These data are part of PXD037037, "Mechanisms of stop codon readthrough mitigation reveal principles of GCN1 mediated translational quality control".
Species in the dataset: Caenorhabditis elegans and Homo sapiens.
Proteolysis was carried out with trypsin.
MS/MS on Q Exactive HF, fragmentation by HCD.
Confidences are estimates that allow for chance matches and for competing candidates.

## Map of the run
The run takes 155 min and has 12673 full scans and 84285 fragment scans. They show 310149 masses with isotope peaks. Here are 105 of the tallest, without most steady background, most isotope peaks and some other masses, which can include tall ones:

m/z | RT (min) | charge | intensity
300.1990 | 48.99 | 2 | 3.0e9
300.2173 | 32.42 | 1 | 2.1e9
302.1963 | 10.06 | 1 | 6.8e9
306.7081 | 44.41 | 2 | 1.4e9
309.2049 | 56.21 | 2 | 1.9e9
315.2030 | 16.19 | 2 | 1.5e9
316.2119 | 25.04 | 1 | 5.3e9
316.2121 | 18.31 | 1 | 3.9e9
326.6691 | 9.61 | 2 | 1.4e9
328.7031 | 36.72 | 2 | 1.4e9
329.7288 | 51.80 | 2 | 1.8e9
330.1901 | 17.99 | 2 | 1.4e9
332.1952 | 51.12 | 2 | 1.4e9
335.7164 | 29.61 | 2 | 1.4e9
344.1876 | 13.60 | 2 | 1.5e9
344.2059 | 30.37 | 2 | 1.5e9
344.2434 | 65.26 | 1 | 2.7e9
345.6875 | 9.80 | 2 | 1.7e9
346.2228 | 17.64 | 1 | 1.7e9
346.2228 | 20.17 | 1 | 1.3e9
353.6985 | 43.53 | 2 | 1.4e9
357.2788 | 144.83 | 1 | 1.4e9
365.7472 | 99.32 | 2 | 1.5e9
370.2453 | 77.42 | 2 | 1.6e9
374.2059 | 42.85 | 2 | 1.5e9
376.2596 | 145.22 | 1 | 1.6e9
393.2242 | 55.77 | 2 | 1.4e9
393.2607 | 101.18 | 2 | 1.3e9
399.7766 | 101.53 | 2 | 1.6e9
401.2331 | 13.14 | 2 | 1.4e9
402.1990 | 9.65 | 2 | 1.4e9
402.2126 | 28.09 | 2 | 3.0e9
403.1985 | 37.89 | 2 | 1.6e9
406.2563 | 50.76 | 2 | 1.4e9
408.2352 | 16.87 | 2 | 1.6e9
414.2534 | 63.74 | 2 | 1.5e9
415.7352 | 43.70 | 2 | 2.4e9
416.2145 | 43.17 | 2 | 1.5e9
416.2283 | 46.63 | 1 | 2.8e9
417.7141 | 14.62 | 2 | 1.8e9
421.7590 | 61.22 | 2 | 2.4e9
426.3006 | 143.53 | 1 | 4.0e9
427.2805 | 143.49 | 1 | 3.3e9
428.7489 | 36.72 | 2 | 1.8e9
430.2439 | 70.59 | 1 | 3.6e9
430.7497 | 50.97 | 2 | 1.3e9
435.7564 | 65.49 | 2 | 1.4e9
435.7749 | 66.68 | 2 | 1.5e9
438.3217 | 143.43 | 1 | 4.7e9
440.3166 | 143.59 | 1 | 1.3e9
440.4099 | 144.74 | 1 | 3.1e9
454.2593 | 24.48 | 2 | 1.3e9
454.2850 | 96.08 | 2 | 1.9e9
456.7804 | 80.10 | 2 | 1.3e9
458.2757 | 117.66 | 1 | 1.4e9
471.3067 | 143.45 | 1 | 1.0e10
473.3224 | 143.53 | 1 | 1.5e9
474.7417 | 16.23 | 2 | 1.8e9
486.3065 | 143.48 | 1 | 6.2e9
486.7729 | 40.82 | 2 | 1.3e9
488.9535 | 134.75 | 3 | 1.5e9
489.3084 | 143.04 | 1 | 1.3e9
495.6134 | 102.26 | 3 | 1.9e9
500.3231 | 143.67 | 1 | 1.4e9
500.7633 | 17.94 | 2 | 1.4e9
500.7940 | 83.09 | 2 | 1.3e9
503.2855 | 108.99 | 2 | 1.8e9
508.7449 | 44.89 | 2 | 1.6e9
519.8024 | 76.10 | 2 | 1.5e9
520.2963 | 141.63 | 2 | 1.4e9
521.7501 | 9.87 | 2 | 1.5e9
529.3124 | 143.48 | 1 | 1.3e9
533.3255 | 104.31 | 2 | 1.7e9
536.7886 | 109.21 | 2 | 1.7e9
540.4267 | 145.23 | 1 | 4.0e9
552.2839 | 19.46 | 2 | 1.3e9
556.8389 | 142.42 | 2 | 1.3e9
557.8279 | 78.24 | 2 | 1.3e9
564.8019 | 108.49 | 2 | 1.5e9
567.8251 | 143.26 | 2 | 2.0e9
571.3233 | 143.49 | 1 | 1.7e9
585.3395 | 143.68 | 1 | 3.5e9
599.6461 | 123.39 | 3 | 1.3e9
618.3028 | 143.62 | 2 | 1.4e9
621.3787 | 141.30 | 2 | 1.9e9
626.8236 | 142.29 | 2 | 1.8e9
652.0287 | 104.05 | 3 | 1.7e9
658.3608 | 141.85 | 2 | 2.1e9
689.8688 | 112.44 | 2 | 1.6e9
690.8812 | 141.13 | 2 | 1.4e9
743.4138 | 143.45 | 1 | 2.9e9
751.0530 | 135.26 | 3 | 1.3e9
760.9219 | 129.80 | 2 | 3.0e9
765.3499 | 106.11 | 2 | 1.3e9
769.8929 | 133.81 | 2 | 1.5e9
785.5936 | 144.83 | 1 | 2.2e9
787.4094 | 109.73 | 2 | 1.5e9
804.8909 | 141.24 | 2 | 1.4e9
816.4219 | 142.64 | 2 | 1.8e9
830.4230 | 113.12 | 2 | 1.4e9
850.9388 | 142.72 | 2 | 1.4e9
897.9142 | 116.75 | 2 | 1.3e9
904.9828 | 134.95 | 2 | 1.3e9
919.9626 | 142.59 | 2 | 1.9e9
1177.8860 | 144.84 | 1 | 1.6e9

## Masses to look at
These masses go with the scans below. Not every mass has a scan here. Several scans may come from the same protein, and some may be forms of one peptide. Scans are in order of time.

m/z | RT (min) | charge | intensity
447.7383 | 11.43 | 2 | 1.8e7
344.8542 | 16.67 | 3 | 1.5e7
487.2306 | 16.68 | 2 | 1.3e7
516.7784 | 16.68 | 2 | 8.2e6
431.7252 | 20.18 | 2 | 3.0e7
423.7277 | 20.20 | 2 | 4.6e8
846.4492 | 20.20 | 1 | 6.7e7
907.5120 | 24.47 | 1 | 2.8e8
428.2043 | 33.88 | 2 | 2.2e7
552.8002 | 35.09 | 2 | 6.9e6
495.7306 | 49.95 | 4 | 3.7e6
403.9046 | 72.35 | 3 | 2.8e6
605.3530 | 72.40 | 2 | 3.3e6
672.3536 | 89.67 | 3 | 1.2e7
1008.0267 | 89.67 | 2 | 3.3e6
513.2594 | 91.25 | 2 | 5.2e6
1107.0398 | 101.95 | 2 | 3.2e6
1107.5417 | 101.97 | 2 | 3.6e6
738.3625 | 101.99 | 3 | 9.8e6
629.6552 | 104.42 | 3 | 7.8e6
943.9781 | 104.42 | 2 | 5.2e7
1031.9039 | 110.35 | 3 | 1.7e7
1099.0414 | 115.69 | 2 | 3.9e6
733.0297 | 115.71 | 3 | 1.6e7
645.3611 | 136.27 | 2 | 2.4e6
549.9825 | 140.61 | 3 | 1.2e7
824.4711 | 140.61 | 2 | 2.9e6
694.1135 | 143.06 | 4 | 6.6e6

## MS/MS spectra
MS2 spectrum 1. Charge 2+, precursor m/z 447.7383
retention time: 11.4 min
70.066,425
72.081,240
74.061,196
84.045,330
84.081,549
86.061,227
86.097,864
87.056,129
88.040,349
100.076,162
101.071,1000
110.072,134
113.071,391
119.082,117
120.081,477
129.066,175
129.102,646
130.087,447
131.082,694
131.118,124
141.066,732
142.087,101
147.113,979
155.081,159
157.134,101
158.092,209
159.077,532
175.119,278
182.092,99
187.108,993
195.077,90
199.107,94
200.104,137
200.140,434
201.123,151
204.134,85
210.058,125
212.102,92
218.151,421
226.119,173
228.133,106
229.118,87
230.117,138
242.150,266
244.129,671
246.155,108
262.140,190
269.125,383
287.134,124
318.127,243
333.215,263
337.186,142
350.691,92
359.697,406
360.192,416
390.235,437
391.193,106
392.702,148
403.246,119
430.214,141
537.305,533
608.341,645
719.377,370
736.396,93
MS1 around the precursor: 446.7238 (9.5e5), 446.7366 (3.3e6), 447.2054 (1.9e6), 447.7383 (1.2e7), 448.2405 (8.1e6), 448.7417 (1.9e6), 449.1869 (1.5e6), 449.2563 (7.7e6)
Explained peaks:
147.113  y1 +K
333.215  y2 +K[Carboxymethyl]
390.235  y3 +G
537.305  y4 +F
608.341  y5 +A
736.396  y6 +Q
159.077  b2 +GT
287.134  b3 +Q
129.102  y1-H2O
130.087  y1-NH3
719.377  y6-NH3
360.192  y6-NH3²⁺
141.066  b2-H2O
269.125  b3-H2O
131.082  a2
74.061  immonium T
84.045  immonium Q-NH3
84.081  immonium K-NH3
101.071  immonium Q
120.081  immonium F
Likeliest peptide: GTQAFGK[Carboxymethyl]K
Probability: 75%
Close rivals: something else (prob. 25%)

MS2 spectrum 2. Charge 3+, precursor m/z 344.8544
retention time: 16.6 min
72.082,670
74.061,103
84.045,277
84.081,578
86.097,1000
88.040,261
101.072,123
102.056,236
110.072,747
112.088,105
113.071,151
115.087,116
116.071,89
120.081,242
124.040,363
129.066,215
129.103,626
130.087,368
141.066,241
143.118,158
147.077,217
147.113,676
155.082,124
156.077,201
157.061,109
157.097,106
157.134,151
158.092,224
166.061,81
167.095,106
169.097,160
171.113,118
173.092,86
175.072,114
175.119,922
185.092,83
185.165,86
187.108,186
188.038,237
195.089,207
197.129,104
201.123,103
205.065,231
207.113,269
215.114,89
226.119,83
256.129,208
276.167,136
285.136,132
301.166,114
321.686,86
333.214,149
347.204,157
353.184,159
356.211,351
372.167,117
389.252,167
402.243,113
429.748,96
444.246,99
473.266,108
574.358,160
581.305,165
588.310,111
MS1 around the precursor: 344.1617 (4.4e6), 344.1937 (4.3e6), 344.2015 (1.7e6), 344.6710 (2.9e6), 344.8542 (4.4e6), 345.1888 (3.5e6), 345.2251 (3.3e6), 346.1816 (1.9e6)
Explained peaks:
147.113  y1 +K
74.061  y1²⁺
333.214  y2 +K[Carboxymethyl]
574.358  y4 +IQ
356.211  y5²⁺ +H
429.748  y6²⁺ +F
473.266  y7²⁺ +S
175.072  b2 +SS
129.103  y1-H2O
130.087  y1-NH3
444.246  y3-NH3
157.061  b2-H2O
147.077  a2
372.167  int. SFH
84.045  immonium Q-NH3
84.081  immonium K-NH3
86.097  immonium L/I
101.072  immonium Q
110.072  immonium H
120.081  immonium F
Likeliest peptide: SSFHIQK[Carboxymethyl]K
Probability: 75%
Close rivals: something else (prob. 25%)

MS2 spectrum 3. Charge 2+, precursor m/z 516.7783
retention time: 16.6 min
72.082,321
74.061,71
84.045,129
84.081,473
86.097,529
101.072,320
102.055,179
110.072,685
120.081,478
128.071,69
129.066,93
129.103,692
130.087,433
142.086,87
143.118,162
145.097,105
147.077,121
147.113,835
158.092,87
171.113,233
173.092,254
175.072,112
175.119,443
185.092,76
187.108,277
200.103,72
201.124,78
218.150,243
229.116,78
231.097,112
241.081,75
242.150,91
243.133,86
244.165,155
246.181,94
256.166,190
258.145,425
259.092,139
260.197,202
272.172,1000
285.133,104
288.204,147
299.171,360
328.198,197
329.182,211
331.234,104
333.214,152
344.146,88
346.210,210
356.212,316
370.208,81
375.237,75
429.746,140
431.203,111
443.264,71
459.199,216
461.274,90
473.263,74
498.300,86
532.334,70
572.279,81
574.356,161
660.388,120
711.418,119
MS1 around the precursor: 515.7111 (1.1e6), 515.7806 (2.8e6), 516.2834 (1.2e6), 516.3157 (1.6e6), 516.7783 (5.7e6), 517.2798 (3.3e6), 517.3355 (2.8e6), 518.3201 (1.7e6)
Explained peaks:
147.113  y1 +K
333.214  y2 +K[Carboxymethyl]
461.274  y3 +Q
574.356  y4 +I
711.418  y5 +H
356.212  y5²⁺
429.746  y6²⁺ +F
473.263  y7²⁺ +S
175.072  b2 +SS
459.199  b4 +FH
572.279  b5 +I
129.103  y1-H2O
130.087  y1-NH3
443.264  y3-H2O
147.077  a2
431.203  a4
84.045  immonium Q-NH3
84.081  immonium K-NH3
86.097  immonium L/I
101.072  immonium Q
110.072  immonium H
120.081  immonium F
Likeliest peptide: SSFHIQK[Carboxymethyl]K
Probability: 75%
Close rivals: something else (prob. 25%)

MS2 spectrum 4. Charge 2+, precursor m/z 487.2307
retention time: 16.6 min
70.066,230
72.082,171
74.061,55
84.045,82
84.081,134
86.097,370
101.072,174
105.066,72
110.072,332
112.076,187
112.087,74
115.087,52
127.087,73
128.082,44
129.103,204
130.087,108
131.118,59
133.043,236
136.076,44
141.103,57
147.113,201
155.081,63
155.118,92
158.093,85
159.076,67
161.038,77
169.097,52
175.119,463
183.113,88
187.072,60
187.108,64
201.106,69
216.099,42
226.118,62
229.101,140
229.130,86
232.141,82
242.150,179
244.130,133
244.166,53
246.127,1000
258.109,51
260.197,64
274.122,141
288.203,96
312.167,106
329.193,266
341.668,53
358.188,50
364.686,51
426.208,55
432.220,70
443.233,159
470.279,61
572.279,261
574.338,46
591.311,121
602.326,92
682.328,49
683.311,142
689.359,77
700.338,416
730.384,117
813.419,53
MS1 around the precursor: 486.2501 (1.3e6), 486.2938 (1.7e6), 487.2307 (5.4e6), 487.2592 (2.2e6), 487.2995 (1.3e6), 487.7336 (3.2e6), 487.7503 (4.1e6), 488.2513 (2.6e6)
Explained peaks:
175.119  y1 +R
232.141  y2 +G
329.193  y3 +P
443.233  y4 +N
572.279  y5 +E
700.338  y6 +Q
813.419  y7 +L
274.122  b2 +C[Carbamidomethyl]L
158.093  y1-NH3
312.167  y3-NH3
426.208  y4-NH3
682.328  y6-H2O
683.311  y6-NH3
341.668  y6-H2O²⁺
133.043  a1
246.127  a2
127.087  int. PG-CO
155.081  int. PG
242.150  int. LQ
258.109  int. QE
70.066  immonium P
84.045  immonium E-H2O
86.097  immonium L/I
101.072  immonium Q
112.087  immonium R-NH3
Likeliest peptide: C[Carbamidomethyl]LQENPGR
Probability: 99%

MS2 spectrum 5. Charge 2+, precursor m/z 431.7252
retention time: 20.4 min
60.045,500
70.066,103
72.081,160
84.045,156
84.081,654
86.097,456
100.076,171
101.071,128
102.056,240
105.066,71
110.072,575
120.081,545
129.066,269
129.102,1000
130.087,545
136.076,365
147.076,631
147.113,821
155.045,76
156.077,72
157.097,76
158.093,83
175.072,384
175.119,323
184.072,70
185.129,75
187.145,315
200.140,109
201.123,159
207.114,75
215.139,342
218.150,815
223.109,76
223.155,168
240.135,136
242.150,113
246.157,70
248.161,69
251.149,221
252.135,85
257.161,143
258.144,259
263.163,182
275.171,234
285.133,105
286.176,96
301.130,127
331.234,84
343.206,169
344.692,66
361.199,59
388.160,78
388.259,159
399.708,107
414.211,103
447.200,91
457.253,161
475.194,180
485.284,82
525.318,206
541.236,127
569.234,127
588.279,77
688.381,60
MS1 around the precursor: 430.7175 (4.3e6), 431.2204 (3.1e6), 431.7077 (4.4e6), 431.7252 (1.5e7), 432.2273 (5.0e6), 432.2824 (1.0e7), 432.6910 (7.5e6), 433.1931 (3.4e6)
Explained peaks: nothing assigned
Likeliest peptide: no reliable match

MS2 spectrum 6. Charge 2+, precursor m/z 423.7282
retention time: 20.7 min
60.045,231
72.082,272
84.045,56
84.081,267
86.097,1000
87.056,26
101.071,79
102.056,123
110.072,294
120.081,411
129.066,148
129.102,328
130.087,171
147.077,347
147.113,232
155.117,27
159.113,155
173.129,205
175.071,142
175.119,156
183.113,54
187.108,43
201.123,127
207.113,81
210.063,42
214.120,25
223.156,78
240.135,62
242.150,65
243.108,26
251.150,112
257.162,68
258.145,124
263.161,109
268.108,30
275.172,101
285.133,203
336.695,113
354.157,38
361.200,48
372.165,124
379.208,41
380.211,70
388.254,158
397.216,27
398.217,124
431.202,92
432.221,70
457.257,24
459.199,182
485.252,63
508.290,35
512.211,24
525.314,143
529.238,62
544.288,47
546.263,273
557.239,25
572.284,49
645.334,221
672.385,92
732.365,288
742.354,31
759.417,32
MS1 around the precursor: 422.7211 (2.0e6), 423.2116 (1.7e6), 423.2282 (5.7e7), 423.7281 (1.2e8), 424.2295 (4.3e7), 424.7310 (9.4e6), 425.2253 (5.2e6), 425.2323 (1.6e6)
Explained peaks:
147.113  y1 +K
275.172  y2 +Q
388.254  y3 +I
525.314  y4 +H
263.161  y4²⁺
672.385  y5 +F
336.695  y5²⁺
759.417  y6 +S
380.211  y6²⁺
175.071  b2 +SS
459.199  b4 +FH
572.284  b5 +I
129.102  y1-H2O
130.087  y1-NH3
257.162  y2-H2O
258.145  y2-NH3
508.290  y4-NH3
60.045  a1
147.077  a2
431.202  a4
544.288  a5
223.156  int. HI-CO
242.150  int. IQ
251.150  int. HI
285.133  int. FH
354.157  int. SFH-H2O
372.165  int. SFH
379.208  int. HIQ
398.217  int. FHI
485.252  int. SFHI
84.045  immonium Q-NH3
84.081  immonium K-NH3
86.097  immonium L/I
101.071  immonium Q
110.072  immonium H
120.081  immonium F
Likeliest peptide: SSFHIQK
Probability: 99%

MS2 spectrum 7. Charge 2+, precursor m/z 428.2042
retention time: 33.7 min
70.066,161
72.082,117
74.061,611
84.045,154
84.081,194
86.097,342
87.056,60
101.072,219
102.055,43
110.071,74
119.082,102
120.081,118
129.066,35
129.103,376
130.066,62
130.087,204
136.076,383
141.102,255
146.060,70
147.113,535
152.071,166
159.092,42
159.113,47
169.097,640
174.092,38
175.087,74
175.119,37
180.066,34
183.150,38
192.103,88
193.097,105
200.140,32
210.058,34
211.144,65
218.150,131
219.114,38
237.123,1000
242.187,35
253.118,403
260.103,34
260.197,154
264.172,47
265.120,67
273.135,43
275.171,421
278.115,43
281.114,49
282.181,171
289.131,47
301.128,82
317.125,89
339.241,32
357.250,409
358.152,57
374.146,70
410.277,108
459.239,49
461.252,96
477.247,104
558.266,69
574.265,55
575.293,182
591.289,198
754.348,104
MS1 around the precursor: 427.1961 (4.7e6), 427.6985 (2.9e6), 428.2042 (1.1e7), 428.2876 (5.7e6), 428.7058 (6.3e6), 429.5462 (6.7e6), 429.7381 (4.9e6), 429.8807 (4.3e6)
Explained peaks:
147.113  y1 +K
218.150  y2 +A
275.171  y3 +G
477.247  y4 +W[Oxidation]
591.289  y5 +N
754.348  y6 +Y
265.120  b2 +TY
129.103  y1-H2O
130.087  y1-NH3
200.140  y2-H2O
459.239  y4-H2O
574.265  y5-NH3
74.061  a1
237.123  a2
374.146  int. NW[Oxidation]G
84.081  immonium K-NH3
87.056  immonium N
136.076  immonium Y
159.092  immonium W
Likeliest peptide: TYNW[Oxidation]GAK
Probability: 70%
Close rivals: something else (prob. 30%)

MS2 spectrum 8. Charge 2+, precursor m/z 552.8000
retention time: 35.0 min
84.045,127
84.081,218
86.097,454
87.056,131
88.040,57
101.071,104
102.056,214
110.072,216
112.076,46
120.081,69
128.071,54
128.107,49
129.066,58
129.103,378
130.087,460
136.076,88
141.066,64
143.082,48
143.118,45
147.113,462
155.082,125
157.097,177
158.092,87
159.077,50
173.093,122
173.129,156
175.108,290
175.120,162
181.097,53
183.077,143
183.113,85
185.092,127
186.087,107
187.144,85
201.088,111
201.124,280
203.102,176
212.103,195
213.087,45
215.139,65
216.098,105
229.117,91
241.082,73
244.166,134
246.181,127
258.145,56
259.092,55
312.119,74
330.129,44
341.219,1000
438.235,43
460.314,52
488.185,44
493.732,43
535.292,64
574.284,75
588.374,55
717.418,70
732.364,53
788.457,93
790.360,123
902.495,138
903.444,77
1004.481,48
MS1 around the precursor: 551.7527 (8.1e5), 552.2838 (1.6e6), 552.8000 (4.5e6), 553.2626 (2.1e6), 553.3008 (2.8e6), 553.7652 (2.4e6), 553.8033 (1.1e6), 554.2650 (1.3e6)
Explained peaks:
147.113  y1 +K
246.181  y2 +V
460.314  y4 +TL
588.374  y5 +Q
717.418  y6 +E
788.457  y7 +A
902.495  y8 +N
203.102  b2 +TT
129.103  y1-H2O
130.087  y1-NH3
185.092  b2-H2O
175.108  a2
84.045  immonium E-H2O
84.081  immonium K-NH3
86.097  immonium L/I
87.056  immonium N
101.071  immonium Q
102.056  immonium E
Likeliest peptide: TTNAEQTLVK
Probability: 99%

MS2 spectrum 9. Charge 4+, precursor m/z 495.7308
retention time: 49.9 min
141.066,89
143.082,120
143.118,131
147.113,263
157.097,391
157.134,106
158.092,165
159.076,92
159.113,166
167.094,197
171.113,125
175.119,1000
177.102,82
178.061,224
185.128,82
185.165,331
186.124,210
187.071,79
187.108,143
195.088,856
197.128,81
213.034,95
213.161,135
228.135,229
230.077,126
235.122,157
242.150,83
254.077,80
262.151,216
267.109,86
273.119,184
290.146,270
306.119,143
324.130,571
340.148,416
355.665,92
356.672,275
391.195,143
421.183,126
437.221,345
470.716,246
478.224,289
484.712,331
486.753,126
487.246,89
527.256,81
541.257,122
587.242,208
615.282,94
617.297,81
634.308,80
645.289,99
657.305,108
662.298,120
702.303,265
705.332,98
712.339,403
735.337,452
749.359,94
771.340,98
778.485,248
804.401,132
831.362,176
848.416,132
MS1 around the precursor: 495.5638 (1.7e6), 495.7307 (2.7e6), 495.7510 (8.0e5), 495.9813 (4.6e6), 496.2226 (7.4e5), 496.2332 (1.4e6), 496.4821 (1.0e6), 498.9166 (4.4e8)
Explained peaks:
175.119  y1 +R
290.146  y2 +D
437.221  y3 +F
657.305  y5 +YG
771.340  y6 +N
195.088  b2 +GH
324.130  b3 +E
421.183  b4 +P
831.362  b7 +LC[Carbamidomethyl]H
484.712  b8²⁺ +H
541.257  b9²⁺ +I
662.298  b11²⁺ +QN
158.092  y1-NH3
273.119  y2-NH3
306.119  b3-H2O
735.337  b12-NH3²⁺
167.094  a2
242.150  int. IQ
267.109  int. HE
Likeliest peptide: GHEPLC[Carbamidomethyl]HHIQNYGFDR
Probability: 99%

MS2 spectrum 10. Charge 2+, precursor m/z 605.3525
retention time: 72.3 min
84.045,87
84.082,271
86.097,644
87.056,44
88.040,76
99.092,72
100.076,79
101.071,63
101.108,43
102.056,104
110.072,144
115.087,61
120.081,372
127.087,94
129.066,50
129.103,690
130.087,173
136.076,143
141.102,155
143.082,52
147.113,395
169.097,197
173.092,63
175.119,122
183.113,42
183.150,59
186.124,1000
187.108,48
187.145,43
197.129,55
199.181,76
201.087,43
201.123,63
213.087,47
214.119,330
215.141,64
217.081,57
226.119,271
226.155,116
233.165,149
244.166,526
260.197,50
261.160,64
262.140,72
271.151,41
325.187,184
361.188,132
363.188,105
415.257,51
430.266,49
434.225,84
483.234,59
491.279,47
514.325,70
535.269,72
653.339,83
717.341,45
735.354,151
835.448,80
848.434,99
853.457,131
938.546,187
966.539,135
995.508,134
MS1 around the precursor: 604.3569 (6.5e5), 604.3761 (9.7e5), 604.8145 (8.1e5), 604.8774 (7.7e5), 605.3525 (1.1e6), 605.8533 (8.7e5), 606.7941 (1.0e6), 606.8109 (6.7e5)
Explained peaks:
147.113  y1 +K
244.166  y2 +P
271.151  b2 +NR
483.234  b4 +PD
653.339  b6 +AV
853.457  b8 +LS
966.539  b9 +L
129.103  y1-H2O
130.087  y1-NH3
226.155  y2-H2O
835.448  b8-H2O
87.056  a1
938.546  a9
84.082  immonium K-NH3
86.097  immonium L/I
88.040  immonium D
101.108  immonium K
Likeliest peptide: NRPDAVLSLPK
Probability: 99%
Probably mixed in: NVFIEATATDK [z=2] - b2 214.119, y2 262.140, b3 361.188, y3 363.188, y4 434.225, y7 735.354, y8 848.434, y9 995.508

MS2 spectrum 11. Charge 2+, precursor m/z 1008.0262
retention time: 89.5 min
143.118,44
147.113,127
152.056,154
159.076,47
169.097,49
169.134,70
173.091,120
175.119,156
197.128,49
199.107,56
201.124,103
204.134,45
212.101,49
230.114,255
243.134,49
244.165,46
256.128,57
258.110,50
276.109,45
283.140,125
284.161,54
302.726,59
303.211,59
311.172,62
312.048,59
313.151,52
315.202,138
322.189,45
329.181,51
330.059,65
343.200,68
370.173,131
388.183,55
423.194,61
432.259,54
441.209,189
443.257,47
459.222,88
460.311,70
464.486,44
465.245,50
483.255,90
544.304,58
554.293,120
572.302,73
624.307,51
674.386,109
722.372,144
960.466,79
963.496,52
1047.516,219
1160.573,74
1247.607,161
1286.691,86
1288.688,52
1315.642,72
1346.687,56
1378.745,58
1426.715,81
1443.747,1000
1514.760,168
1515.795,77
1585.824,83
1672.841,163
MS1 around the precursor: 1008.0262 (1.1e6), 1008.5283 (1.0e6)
Explained peaks:
147.113  y1 +K
303.211  y2 +R
432.259  y3 +E
674.386  y5 +LE
960.466  y8 +GND
1047.516  y9 +S
1160.573  y10 +I
1247.607  y11 +S
624.307  y11²⁺
1346.687  y12 +V
1443.747  y13 +P
722.372  y13²⁺
1514.760  y14 +A
1585.824  y15 +A
1672.841  y16 +S
173.091  b2 +TA
230.114  b3 +G
343.200  b4 +I
572.302  b7 +SAA
1426.715  y13-NH3
212.101  b3-H2O
483.255  b6-H2O
554.293  b7-H2O
315.202  a4
544.304  a7
159.076  int. SA
169.097  int. AP
169.134  int. PV-CO
197.128  int. PV
201.124  int. IS
243.134  int. LE
284.161  int. PVS
329.181  int. AGIS
Likeliest peptide: TAGISAAPVSISGNDLEERK
Probability: 99%

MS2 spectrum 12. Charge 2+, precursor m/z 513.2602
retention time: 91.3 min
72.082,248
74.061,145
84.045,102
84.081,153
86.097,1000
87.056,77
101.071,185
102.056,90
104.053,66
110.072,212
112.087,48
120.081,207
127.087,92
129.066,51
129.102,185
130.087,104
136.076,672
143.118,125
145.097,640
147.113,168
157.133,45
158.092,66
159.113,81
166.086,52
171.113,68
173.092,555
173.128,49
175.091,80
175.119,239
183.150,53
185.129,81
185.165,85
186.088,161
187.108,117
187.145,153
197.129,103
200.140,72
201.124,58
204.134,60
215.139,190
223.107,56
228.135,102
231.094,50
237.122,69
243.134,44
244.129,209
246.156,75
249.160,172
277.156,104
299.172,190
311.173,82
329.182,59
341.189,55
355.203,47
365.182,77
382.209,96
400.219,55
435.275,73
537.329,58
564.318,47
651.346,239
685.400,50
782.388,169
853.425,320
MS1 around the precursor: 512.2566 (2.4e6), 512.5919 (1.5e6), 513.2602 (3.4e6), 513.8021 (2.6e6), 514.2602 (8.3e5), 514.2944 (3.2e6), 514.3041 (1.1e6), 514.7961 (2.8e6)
Explained peaks:
175.119  y1 +R
435.275  y3 +LF
564.318  y4 +E
651.346  y5 +S
782.388  y6 +M
853.425  y7 +A
173.092  b2 +TA
244.129  b3 +A
158.092  y1-NH3
74.061  a1
145.097  a2
215.139  int. EL-CO
243.134  int. EL
84.045  immonium E-H2O
86.097  immonium L/I
102.056  immonium E
104.053  immonium M
112.087  immonium R-NH3
120.081  immonium F
Likeliest peptide: TAAMSELFR
Probability: 99%

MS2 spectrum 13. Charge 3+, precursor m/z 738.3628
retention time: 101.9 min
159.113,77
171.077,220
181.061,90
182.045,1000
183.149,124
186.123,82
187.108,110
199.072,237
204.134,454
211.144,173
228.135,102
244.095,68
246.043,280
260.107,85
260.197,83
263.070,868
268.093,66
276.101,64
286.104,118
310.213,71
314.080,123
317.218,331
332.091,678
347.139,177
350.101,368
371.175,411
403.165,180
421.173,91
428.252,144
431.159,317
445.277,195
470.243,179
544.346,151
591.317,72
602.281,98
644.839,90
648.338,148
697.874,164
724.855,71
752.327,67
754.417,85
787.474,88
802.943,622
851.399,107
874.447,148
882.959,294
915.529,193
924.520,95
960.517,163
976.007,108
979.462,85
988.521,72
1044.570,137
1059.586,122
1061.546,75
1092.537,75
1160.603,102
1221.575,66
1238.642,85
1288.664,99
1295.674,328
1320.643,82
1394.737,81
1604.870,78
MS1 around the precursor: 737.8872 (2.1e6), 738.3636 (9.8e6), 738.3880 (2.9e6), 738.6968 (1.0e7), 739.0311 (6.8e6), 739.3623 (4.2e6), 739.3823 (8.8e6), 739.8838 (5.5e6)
Explained peaks:
204.134  y2 +GK
317.218  y3 +I
159.113  y3²⁺
445.277  y4 +Q
544.346  y5 +V
787.474  y8 +GSV
915.529  y10 +GA
1044.570  y11 +E
591.317  y12²⁺ +H
1238.642  y13 +G
1295.674  y14 +G
648.338  y14²⁺
1394.737  y15 +V
697.874  y15²⁺
754.417  y16²⁺ +L
1604.870  y17 +P
802.943  y17²⁺
882.959  y18²⁺ +C[Carbamidomethyl]
976.007  y20²⁺ +SV
263.070  b2 +DM[Oxidation]
350.101  b3 +S
186.123  y2-H2O
187.108  y2-NH3
428.252  y4-NH3
874.447  y18-NH3²⁺
199.072  b2-CH4SO
286.104  b3-CH4SO
332.091  b3-H2O
431.159  b4-H2O
183.149  int. PL-CO
211.144  int. PL
228.135  int. VQ
260.107  int. VC[Carbamidomethyl]
310.213  int. PLV
347.139  int. SVC[Carbamidomethyl]
371.175  int. C[Carbamidomethyl]PL
470.243  int. VC[Carbamidomethyl]PL
Likeliest peptide: DM[Oxidation]SVC[Carbamidomethyl]PLVGGHEGAGSVVQIGK
Probability: 99%

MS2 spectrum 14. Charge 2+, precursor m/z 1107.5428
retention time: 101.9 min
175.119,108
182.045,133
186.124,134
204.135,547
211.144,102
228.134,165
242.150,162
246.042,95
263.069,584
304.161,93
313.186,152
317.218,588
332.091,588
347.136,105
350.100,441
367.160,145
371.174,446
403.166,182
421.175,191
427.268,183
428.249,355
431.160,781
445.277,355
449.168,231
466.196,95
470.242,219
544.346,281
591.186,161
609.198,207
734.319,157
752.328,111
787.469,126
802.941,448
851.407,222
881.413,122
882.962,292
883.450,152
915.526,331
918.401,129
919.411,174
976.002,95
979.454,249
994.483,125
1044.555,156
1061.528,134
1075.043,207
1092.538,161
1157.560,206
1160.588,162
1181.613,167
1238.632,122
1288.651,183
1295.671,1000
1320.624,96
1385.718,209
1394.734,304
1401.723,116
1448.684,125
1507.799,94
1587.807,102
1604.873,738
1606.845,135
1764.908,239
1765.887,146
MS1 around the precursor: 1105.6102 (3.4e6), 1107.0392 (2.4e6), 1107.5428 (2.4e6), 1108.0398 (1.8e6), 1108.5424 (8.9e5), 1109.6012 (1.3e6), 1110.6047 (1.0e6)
Explained peaks:
204.135  y2 +GK
317.218  y3 +I
445.277  y4 +Q
544.346  y5 +V
787.469  y8 +GSV
915.526  y10 +GA
1044.555  y11 +E
1181.613  y12 +H
1238.632  y13 +G
1295.671  y14 +G
1394.734  y15 +V
1507.799  y16 +L
1604.873  y17 +P
802.941  y17²⁺
1764.908  y18 +C[Carbamidomethyl]
882.962  y18²⁺
976.002  y20²⁺ +SV
263.069  b2 +DM[Oxidation]
350.100  b3 +S
449.168  b4 +V
609.198  b5 +C[Carbamidomethyl]
918.401  b8 +PLV
186.124  y2-H2O
427.268  y4-H2O
428.249  y4-NH3
332.091  b3-H2O
431.160  b4-H2O
591.186  b5-H2O
421.175  a4
1075.043  p-CH4SO²⁺
211.144  int. PL
228.134  int. VQ
242.150  int. QI
347.136  int. SVC[Carbamidomethyl]
371.174  int. C[Carbamidomethyl]PL
470.242  int. VC[Carbamidomethyl]PL
919.411  b8 M+1
Likeliest peptide: DM[Oxidation]SVC[Carbamidomethyl]PLVGGHEGAGSVVQIGK selected as M+1
Probability: 99%

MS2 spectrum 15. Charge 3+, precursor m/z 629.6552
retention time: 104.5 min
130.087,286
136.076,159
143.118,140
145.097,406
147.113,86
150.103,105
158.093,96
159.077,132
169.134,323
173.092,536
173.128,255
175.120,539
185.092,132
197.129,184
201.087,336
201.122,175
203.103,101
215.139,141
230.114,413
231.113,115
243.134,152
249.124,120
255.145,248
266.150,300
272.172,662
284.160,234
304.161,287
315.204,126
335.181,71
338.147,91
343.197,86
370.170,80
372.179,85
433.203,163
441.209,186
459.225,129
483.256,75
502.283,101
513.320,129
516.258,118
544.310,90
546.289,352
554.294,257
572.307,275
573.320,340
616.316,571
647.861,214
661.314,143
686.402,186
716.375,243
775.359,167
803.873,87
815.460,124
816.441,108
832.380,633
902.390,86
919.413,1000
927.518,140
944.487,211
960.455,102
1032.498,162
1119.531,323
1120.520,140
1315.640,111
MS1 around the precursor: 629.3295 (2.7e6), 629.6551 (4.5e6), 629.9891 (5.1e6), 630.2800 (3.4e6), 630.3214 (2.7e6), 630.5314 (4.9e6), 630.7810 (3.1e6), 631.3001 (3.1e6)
Compared with scan 11, the neutral mass is about 128.09 Da lighter. Shared peaks include scan 11's b2, b3, b4 and b7. Shifted by that mass: scan 11's y2 to 175.120 (y1 here), y3 to 304.161 (y2 here), y5 to 546.289 (y4 here), y8 to 832.380 (y7 here), y9 to 919.413 (y8 here).
Explained peaks:
175.120  y1 +R
304.161  y2 +E
433.203  y3 +E
546.289  y4 +L
661.314  y5 +D
775.359  y6 +N
832.380  y7 +G
919.413  y8 +S
1032.498  y9 +I
1119.531  y10 +S
1315.640  y12 +PV
173.092  b2 +TA
230.114  b3 +G
343.197  b4 +I
572.307  b7 +SAA
158.093  y1-NH3
902.390  y8-NH3
483.256  b6-H2O
554.294  b7-H2O
145.097  a2
315.204  a4
544.310  a7
159.077  int. SA
169.134  int. PV-CO
173.128  int. IS-CO
197.129  int. PV
201.122  int. IS
215.139  int. LE-CO
243.134  int. LE
266.150  int. PVS-H2O
284.160  int. PVS
372.179  int. LEE
Likeliest peptide: TAGISAAPVSISGNDLEER
Probability: 99%

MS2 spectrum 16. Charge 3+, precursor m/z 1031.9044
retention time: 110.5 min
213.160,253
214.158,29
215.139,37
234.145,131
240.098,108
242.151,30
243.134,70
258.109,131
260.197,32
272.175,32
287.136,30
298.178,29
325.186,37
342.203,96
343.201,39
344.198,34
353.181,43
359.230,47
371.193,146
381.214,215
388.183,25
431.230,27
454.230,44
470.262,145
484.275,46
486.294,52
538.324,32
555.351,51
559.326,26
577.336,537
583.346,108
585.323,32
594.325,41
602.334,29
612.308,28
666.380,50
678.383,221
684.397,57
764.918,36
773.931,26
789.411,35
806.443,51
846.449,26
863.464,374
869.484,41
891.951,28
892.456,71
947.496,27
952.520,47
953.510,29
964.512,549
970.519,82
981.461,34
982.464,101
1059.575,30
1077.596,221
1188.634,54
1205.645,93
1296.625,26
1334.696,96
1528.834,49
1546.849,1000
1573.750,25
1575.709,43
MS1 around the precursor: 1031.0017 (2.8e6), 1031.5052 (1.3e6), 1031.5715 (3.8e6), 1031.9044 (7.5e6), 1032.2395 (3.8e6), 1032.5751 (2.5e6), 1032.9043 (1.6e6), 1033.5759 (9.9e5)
Explained peaks: nothing assigned
Likeliest peptide: not identified

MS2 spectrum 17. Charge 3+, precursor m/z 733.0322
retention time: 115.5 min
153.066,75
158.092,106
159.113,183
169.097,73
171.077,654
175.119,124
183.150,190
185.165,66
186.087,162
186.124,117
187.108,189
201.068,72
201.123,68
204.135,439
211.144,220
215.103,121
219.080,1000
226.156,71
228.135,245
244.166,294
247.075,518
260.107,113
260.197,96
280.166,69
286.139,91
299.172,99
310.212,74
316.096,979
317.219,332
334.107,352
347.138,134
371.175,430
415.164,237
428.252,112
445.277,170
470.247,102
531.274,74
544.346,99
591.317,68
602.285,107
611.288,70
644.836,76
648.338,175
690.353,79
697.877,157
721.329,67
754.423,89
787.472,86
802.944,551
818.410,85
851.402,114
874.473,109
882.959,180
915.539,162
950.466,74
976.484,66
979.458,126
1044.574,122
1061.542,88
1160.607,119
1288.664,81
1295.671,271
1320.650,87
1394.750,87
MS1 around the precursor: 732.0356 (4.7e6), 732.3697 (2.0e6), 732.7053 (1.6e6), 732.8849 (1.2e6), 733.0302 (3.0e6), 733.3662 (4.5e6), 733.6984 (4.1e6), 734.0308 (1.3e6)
Compared with scan 13, this peptide measures about 15.99 Da lighter. The peaks in common include scan 13's y12²⁺, y14, y14²⁺, y15, y15²⁺, y16²⁺, y17²⁺ and y18²⁺. Shifted by that mass: that scan's b2 to 247.075, b3 to 334.107.
Explained peaks:
204.135  y2 +GK
317.219  y3 +I
159.113  y3²⁺
445.277  y4 +Q
544.346  y5 +V
787.472  y8 +GSV
915.539  y10 +GA
1044.574  y11 +E
591.317  y12²⁺ +H
1295.671  y14 +GG
648.338  y14²⁺
1394.750  y15 +V
697.877  y15²⁺
754.423  y16²⁺ +L
802.944  y17²⁺ +P
882.959  y18²⁺ +C[Carbamidomethyl]
247.075  b2 +DM
334.107  b3 +S
186.124  y2-H2O
187.108  y2-NH3
428.252  y4-NH3
316.096  b3-H2O
415.164  b4-H2O
219.080  a2
183.150  int. PL-CO
186.087  int. GAG
211.144  int. PL
228.135  int. VQ
260.107  int. VC[Carbamidomethyl]
299.172  int. QIG
310.212  int. PLV
347.138  int. SVC[Carbamidomethyl]
371.175  int. C[Carbamidomethyl]PL
470.247  int. VC[Carbamidomethyl]PL
Likeliest peptide: DMSVC[Carbamidomethyl]PLVGGHEGAGSVVQIGK
Probability: 99%

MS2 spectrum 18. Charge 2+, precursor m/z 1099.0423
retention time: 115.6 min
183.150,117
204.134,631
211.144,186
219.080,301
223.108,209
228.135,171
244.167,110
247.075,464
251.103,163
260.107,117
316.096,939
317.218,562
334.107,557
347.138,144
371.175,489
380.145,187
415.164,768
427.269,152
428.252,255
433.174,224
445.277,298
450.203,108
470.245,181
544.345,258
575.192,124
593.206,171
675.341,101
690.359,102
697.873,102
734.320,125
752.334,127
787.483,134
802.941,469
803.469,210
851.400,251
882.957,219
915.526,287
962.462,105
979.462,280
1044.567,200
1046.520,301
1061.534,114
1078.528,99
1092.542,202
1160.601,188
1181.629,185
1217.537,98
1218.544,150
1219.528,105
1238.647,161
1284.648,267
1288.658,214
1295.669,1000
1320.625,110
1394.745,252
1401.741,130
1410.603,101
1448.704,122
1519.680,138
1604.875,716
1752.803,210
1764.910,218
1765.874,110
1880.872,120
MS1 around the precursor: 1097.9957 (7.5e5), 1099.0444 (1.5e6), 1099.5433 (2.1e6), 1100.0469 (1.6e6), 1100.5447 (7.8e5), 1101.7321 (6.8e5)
Same neutral mass as scan 17, in a different charge state and at about the same time. Shared peaks include that scan's y5, y10, y11, y14, y15, y15²⁺, y17²⁺ and y18²⁺.
Explained peaks:
204.134  y2 +GK
317.218  y3 +I
445.277  y4 +Q
544.345  y5 +V
915.526  y10
1044.567  y11 +E
1181.629  y12 +H
1238.647  y13 +G
1295.669  y14 +G
1394.745  y15 +V
697.873  y15²⁺
1604.875  y17 +PL
802.941  y17²⁺
1764.910  y18 +C[Carbamidomethyl]
882.957  y18²⁺
247.075  b2 +DM
334.107  b3 +S
433.174  b4 +V
593.206  b5 +C[Carbamidomethyl]
1410.603  b14
734.320  b15²⁺ +G
1752.803  b18 +SVV
1880.872  b19 +Q
427.269  y4-H2O
428.252  y4-NH3
316.096  b3-H2O
415.164  b4-H2O
575.192  b5-H2O
219.080  a2
183.150  int. PL-CO
211.144  int. PL
228.135  int. VQ
260.107  int. VC[Carbamidomethyl]
347.138  int. SVC[Carbamidomethyl]
371.175  int. C[Carbamidomethyl]PL
470.245  int. VC[Carbamidomethyl]PL
Likeliest peptide: DMSVC[Carbamidomethyl]PLVGGHEGAGSVVQIGK
Probability: 99%

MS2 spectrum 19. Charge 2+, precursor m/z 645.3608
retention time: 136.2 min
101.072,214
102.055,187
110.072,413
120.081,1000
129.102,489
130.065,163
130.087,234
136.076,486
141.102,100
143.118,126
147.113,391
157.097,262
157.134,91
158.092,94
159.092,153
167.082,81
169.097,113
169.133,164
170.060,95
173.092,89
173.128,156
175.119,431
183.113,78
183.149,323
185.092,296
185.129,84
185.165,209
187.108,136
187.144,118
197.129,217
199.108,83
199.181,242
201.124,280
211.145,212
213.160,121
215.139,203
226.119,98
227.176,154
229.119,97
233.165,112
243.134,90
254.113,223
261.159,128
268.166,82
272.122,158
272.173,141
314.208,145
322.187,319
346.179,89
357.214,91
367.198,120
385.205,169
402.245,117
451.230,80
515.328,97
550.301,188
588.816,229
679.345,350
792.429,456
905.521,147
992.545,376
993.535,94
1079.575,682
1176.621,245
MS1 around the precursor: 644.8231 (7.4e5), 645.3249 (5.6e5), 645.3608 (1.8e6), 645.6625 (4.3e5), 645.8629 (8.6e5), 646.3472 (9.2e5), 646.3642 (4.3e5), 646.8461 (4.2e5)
Explained peaks:
175.119  y1 +R
322.187  y2 +F
451.230  y3 +E
550.301  y4 +V
679.345  y5 +E
792.429  y6 +L
905.521  y7 +L
992.545  y8 +S
1079.575  y9 +S
1176.621  y10 +P
588.816  y10²⁺
211.145  b2 +IP
385.205  b4 +SS
158.092  y1-NH3
367.198  b4-H2O
183.149  a2
357.214  a4
157.097  int. PS-CO
167.082  int. PS-H2O
173.128  int. SL-CO
183.113  int. SL-H2O
185.092  int. PS
199.181  int. LL-CO
201.124  int. SL
215.139  int. LE-CO
227.176  int. LL
229.119  int. EV
243.134  int. LE
314.208  int. SLL
102.055  immonium E
120.081  immonium F
Likeliest peptide: IPSSLLEVEFR
Probability: 99%

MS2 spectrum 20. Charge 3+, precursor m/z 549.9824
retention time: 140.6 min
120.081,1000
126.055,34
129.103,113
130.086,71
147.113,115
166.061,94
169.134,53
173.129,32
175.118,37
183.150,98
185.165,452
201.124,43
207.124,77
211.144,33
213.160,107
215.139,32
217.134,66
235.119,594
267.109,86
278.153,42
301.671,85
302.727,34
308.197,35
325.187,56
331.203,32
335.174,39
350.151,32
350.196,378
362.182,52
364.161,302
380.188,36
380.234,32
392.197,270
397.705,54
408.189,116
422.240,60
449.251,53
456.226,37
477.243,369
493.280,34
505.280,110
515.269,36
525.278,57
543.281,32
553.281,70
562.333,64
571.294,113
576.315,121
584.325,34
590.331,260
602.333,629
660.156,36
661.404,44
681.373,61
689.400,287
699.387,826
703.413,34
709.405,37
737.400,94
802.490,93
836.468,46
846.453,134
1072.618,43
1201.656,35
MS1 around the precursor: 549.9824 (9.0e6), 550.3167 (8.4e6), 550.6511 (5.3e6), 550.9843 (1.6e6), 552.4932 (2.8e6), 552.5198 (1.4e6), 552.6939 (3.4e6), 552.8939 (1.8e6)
Explained peaks:
147.113  y1 +K
278.153  y2 +M
335.174  y3 +G
392.197  y4 +G
505.280  y5 +I
602.333  y6 +P
301.671  y6²⁺
699.387  y7 +P
350.196  y7²⁺
846.453  y8 +F
1072.618  y10 +LI
1201.656  y11 +E
213.160  b2 +VI
576.315  b5 +PHE
689.400  b6 +L
802.490  b7 +I
129.103  y1-H2O
130.086  y1-NH3
185.165  a2
661.404  a6
183.150  int. IP-CO
207.124  int. PH-CO
211.144  int. IP
235.119  int. PH
267.109  int. HE
308.197  int. PPI
325.187  int. PIGG
364.161  int. PHE
422.240  int. PPIGG
456.226  int. PIGGM
477.243  int. IPHE
493.280  int. HELI
553.281  int. PPIGGM
590.331  int. PHELI
737.400  int. PHELIF
120.081  immonium F
Likeliest peptide: VIPHELIFPPIGGMK
Probability: 99%

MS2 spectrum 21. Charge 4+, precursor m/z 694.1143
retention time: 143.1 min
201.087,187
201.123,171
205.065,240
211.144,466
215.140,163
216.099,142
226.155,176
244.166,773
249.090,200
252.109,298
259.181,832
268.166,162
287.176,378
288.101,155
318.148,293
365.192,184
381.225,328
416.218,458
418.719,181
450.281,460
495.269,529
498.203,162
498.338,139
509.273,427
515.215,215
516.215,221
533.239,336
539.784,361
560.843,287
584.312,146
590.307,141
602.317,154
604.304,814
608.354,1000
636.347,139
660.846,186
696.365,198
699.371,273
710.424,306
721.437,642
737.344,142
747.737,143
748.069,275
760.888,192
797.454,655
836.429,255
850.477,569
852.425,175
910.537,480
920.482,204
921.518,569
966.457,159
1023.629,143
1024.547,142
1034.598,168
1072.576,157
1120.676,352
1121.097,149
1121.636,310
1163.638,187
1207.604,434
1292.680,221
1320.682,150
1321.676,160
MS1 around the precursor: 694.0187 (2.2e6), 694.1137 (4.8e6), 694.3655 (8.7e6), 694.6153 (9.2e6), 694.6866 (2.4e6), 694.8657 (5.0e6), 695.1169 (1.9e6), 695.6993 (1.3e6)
Explained peaks:
244.166  y2 +PK
381.225  y3 +H
495.269  y4 +N
608.354  y5 +L
721.437  y6 +I
850.477  y7 +E
921.518  y8 +A
1034.598  y9 +I
1163.638  y10 +E
1292.680  y11 +E
1072.576  y18²⁺
1121.097  y19²⁺ +P
747.737  y19³⁺
318.148  b3 +LGM[Oxidation]
533.239  b5 +TN
226.155  y2-H2O
1321.676  y23-H2O²⁺
516.215  b5-NH3
365.192  int. LNH
602.317  int. PYILD
699.371  int. PPYILD
748.069  y19³⁺ M+1
Likeliest peptide: LGM[Oxidation]TNPPYILDHLEEIAEILNHPK
Probability: 99%

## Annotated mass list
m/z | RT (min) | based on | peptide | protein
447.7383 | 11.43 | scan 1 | GTQAFGK[Carboxymethyl]K (uncertain) | rpl-37.2, if the peptide is right
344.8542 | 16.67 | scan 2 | SSFHIQK[Carboxymethyl]K (uncertain) | rpl-37.2, if the peptide is right
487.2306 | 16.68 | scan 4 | C[Carbamidomethyl]LQENPGR | chch-3
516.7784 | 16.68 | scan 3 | SSFHIQK[Carboxymethyl]K (uncertain) | rpl-37.2, if the peptide is right
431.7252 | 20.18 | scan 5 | unknown | -
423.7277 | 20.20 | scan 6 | SSFHIQK | rpl-37.2
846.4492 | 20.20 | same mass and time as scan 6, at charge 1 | SSFHIQK | rpl-37.2
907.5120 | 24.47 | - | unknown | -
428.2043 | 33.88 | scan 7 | TYNW[Oxidation]GAK (uncertain) | rpl-37.2, if the peptide is right
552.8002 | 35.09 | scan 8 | TTNAEQTLVK | pgm-3
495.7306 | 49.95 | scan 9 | GHEPLC[Carbamidomethyl]HHIQNYGFDR | adh-1
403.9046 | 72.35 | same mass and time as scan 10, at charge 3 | NRPDAVLSLPK | Y92H12BL.1
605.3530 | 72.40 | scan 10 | NRPDAVLSLPK | Y92H12BL.1
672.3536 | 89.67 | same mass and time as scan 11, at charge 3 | TAGISAAPVSISGNDLEERK | chch-3
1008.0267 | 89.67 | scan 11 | TAGISAAPVSISGNDLEERK | chch-3
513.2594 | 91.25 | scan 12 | TAAMSELFR | Y92H12BL.1
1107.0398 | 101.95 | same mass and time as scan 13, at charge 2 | DM[Oxidation]SVC[Carbamidomethyl]PLVGGHEGAGSVVQIGK | adh-1
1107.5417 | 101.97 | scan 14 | DM[Oxidation]SVC[Carbamidomethyl]PLVGGHEGAGSVVQIGK selected as M+1 | adh-1
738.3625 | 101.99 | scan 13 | DM[Oxidation]SVC[Carbamidomethyl]PLVGGHEGAGSVVQIGK | adh-1
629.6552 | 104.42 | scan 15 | TAGISAAPVSISGNDLEER | chch-3
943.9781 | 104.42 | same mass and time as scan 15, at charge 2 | TAGISAAPVSISGNDLEER | chch-3
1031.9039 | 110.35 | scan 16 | unknown | -
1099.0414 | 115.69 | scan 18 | DMSVC[Carbamidomethyl]PLVGGHEGAGSVVQIGK | adh-1
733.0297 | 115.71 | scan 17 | DMSVC[Carbamidomethyl]PLVGGHEGAGSVVQIGK | adh-1
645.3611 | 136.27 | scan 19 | IPSSLLEVEFR | pgm-3
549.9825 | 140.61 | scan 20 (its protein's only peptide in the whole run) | VIPHELIFPPIGGMK | Major sperm protein (Q95ZT8) (rests on one peptide)
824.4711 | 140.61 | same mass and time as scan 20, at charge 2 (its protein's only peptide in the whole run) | VIPHELIFPPIGGMK | Major sperm protein (Q95ZT8) (rests on one peptide)
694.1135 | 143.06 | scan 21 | LGM[Oxidation]TNPPYILDHLEEIAEILNHPK | Y92H12BL.1

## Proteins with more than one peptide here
- Scans 4, 11 and 15: 3 peptides of MICOS complex subunit MIC19 (chch-3, Q21551). These scans cover residues 84-103 and 136-143 of its 169 residues.
- Scans 8 and 19: 2 peptides of Phosphoacetylglucosamine mutase (pgm-3, Q19680). These scans cover residues 238-248 and 480-489 of its 550 residues.
- Scans 9, 13, 14, 17 and 18: 2 peptides of Alcohol dehydrogenase 1 (adh-1, Q17334). These scans cover residues 59-80 and 109-124 of its 349 residues.
- Scans 10, 12 and 21: 3 peptides of Threonylcarbamoyladenosine tRNA methylthiotransferase (Y92H12BL.1, Q8MXQ7). These scans cover residues 48-58, 151-174 and 278-286 of its 425 residues.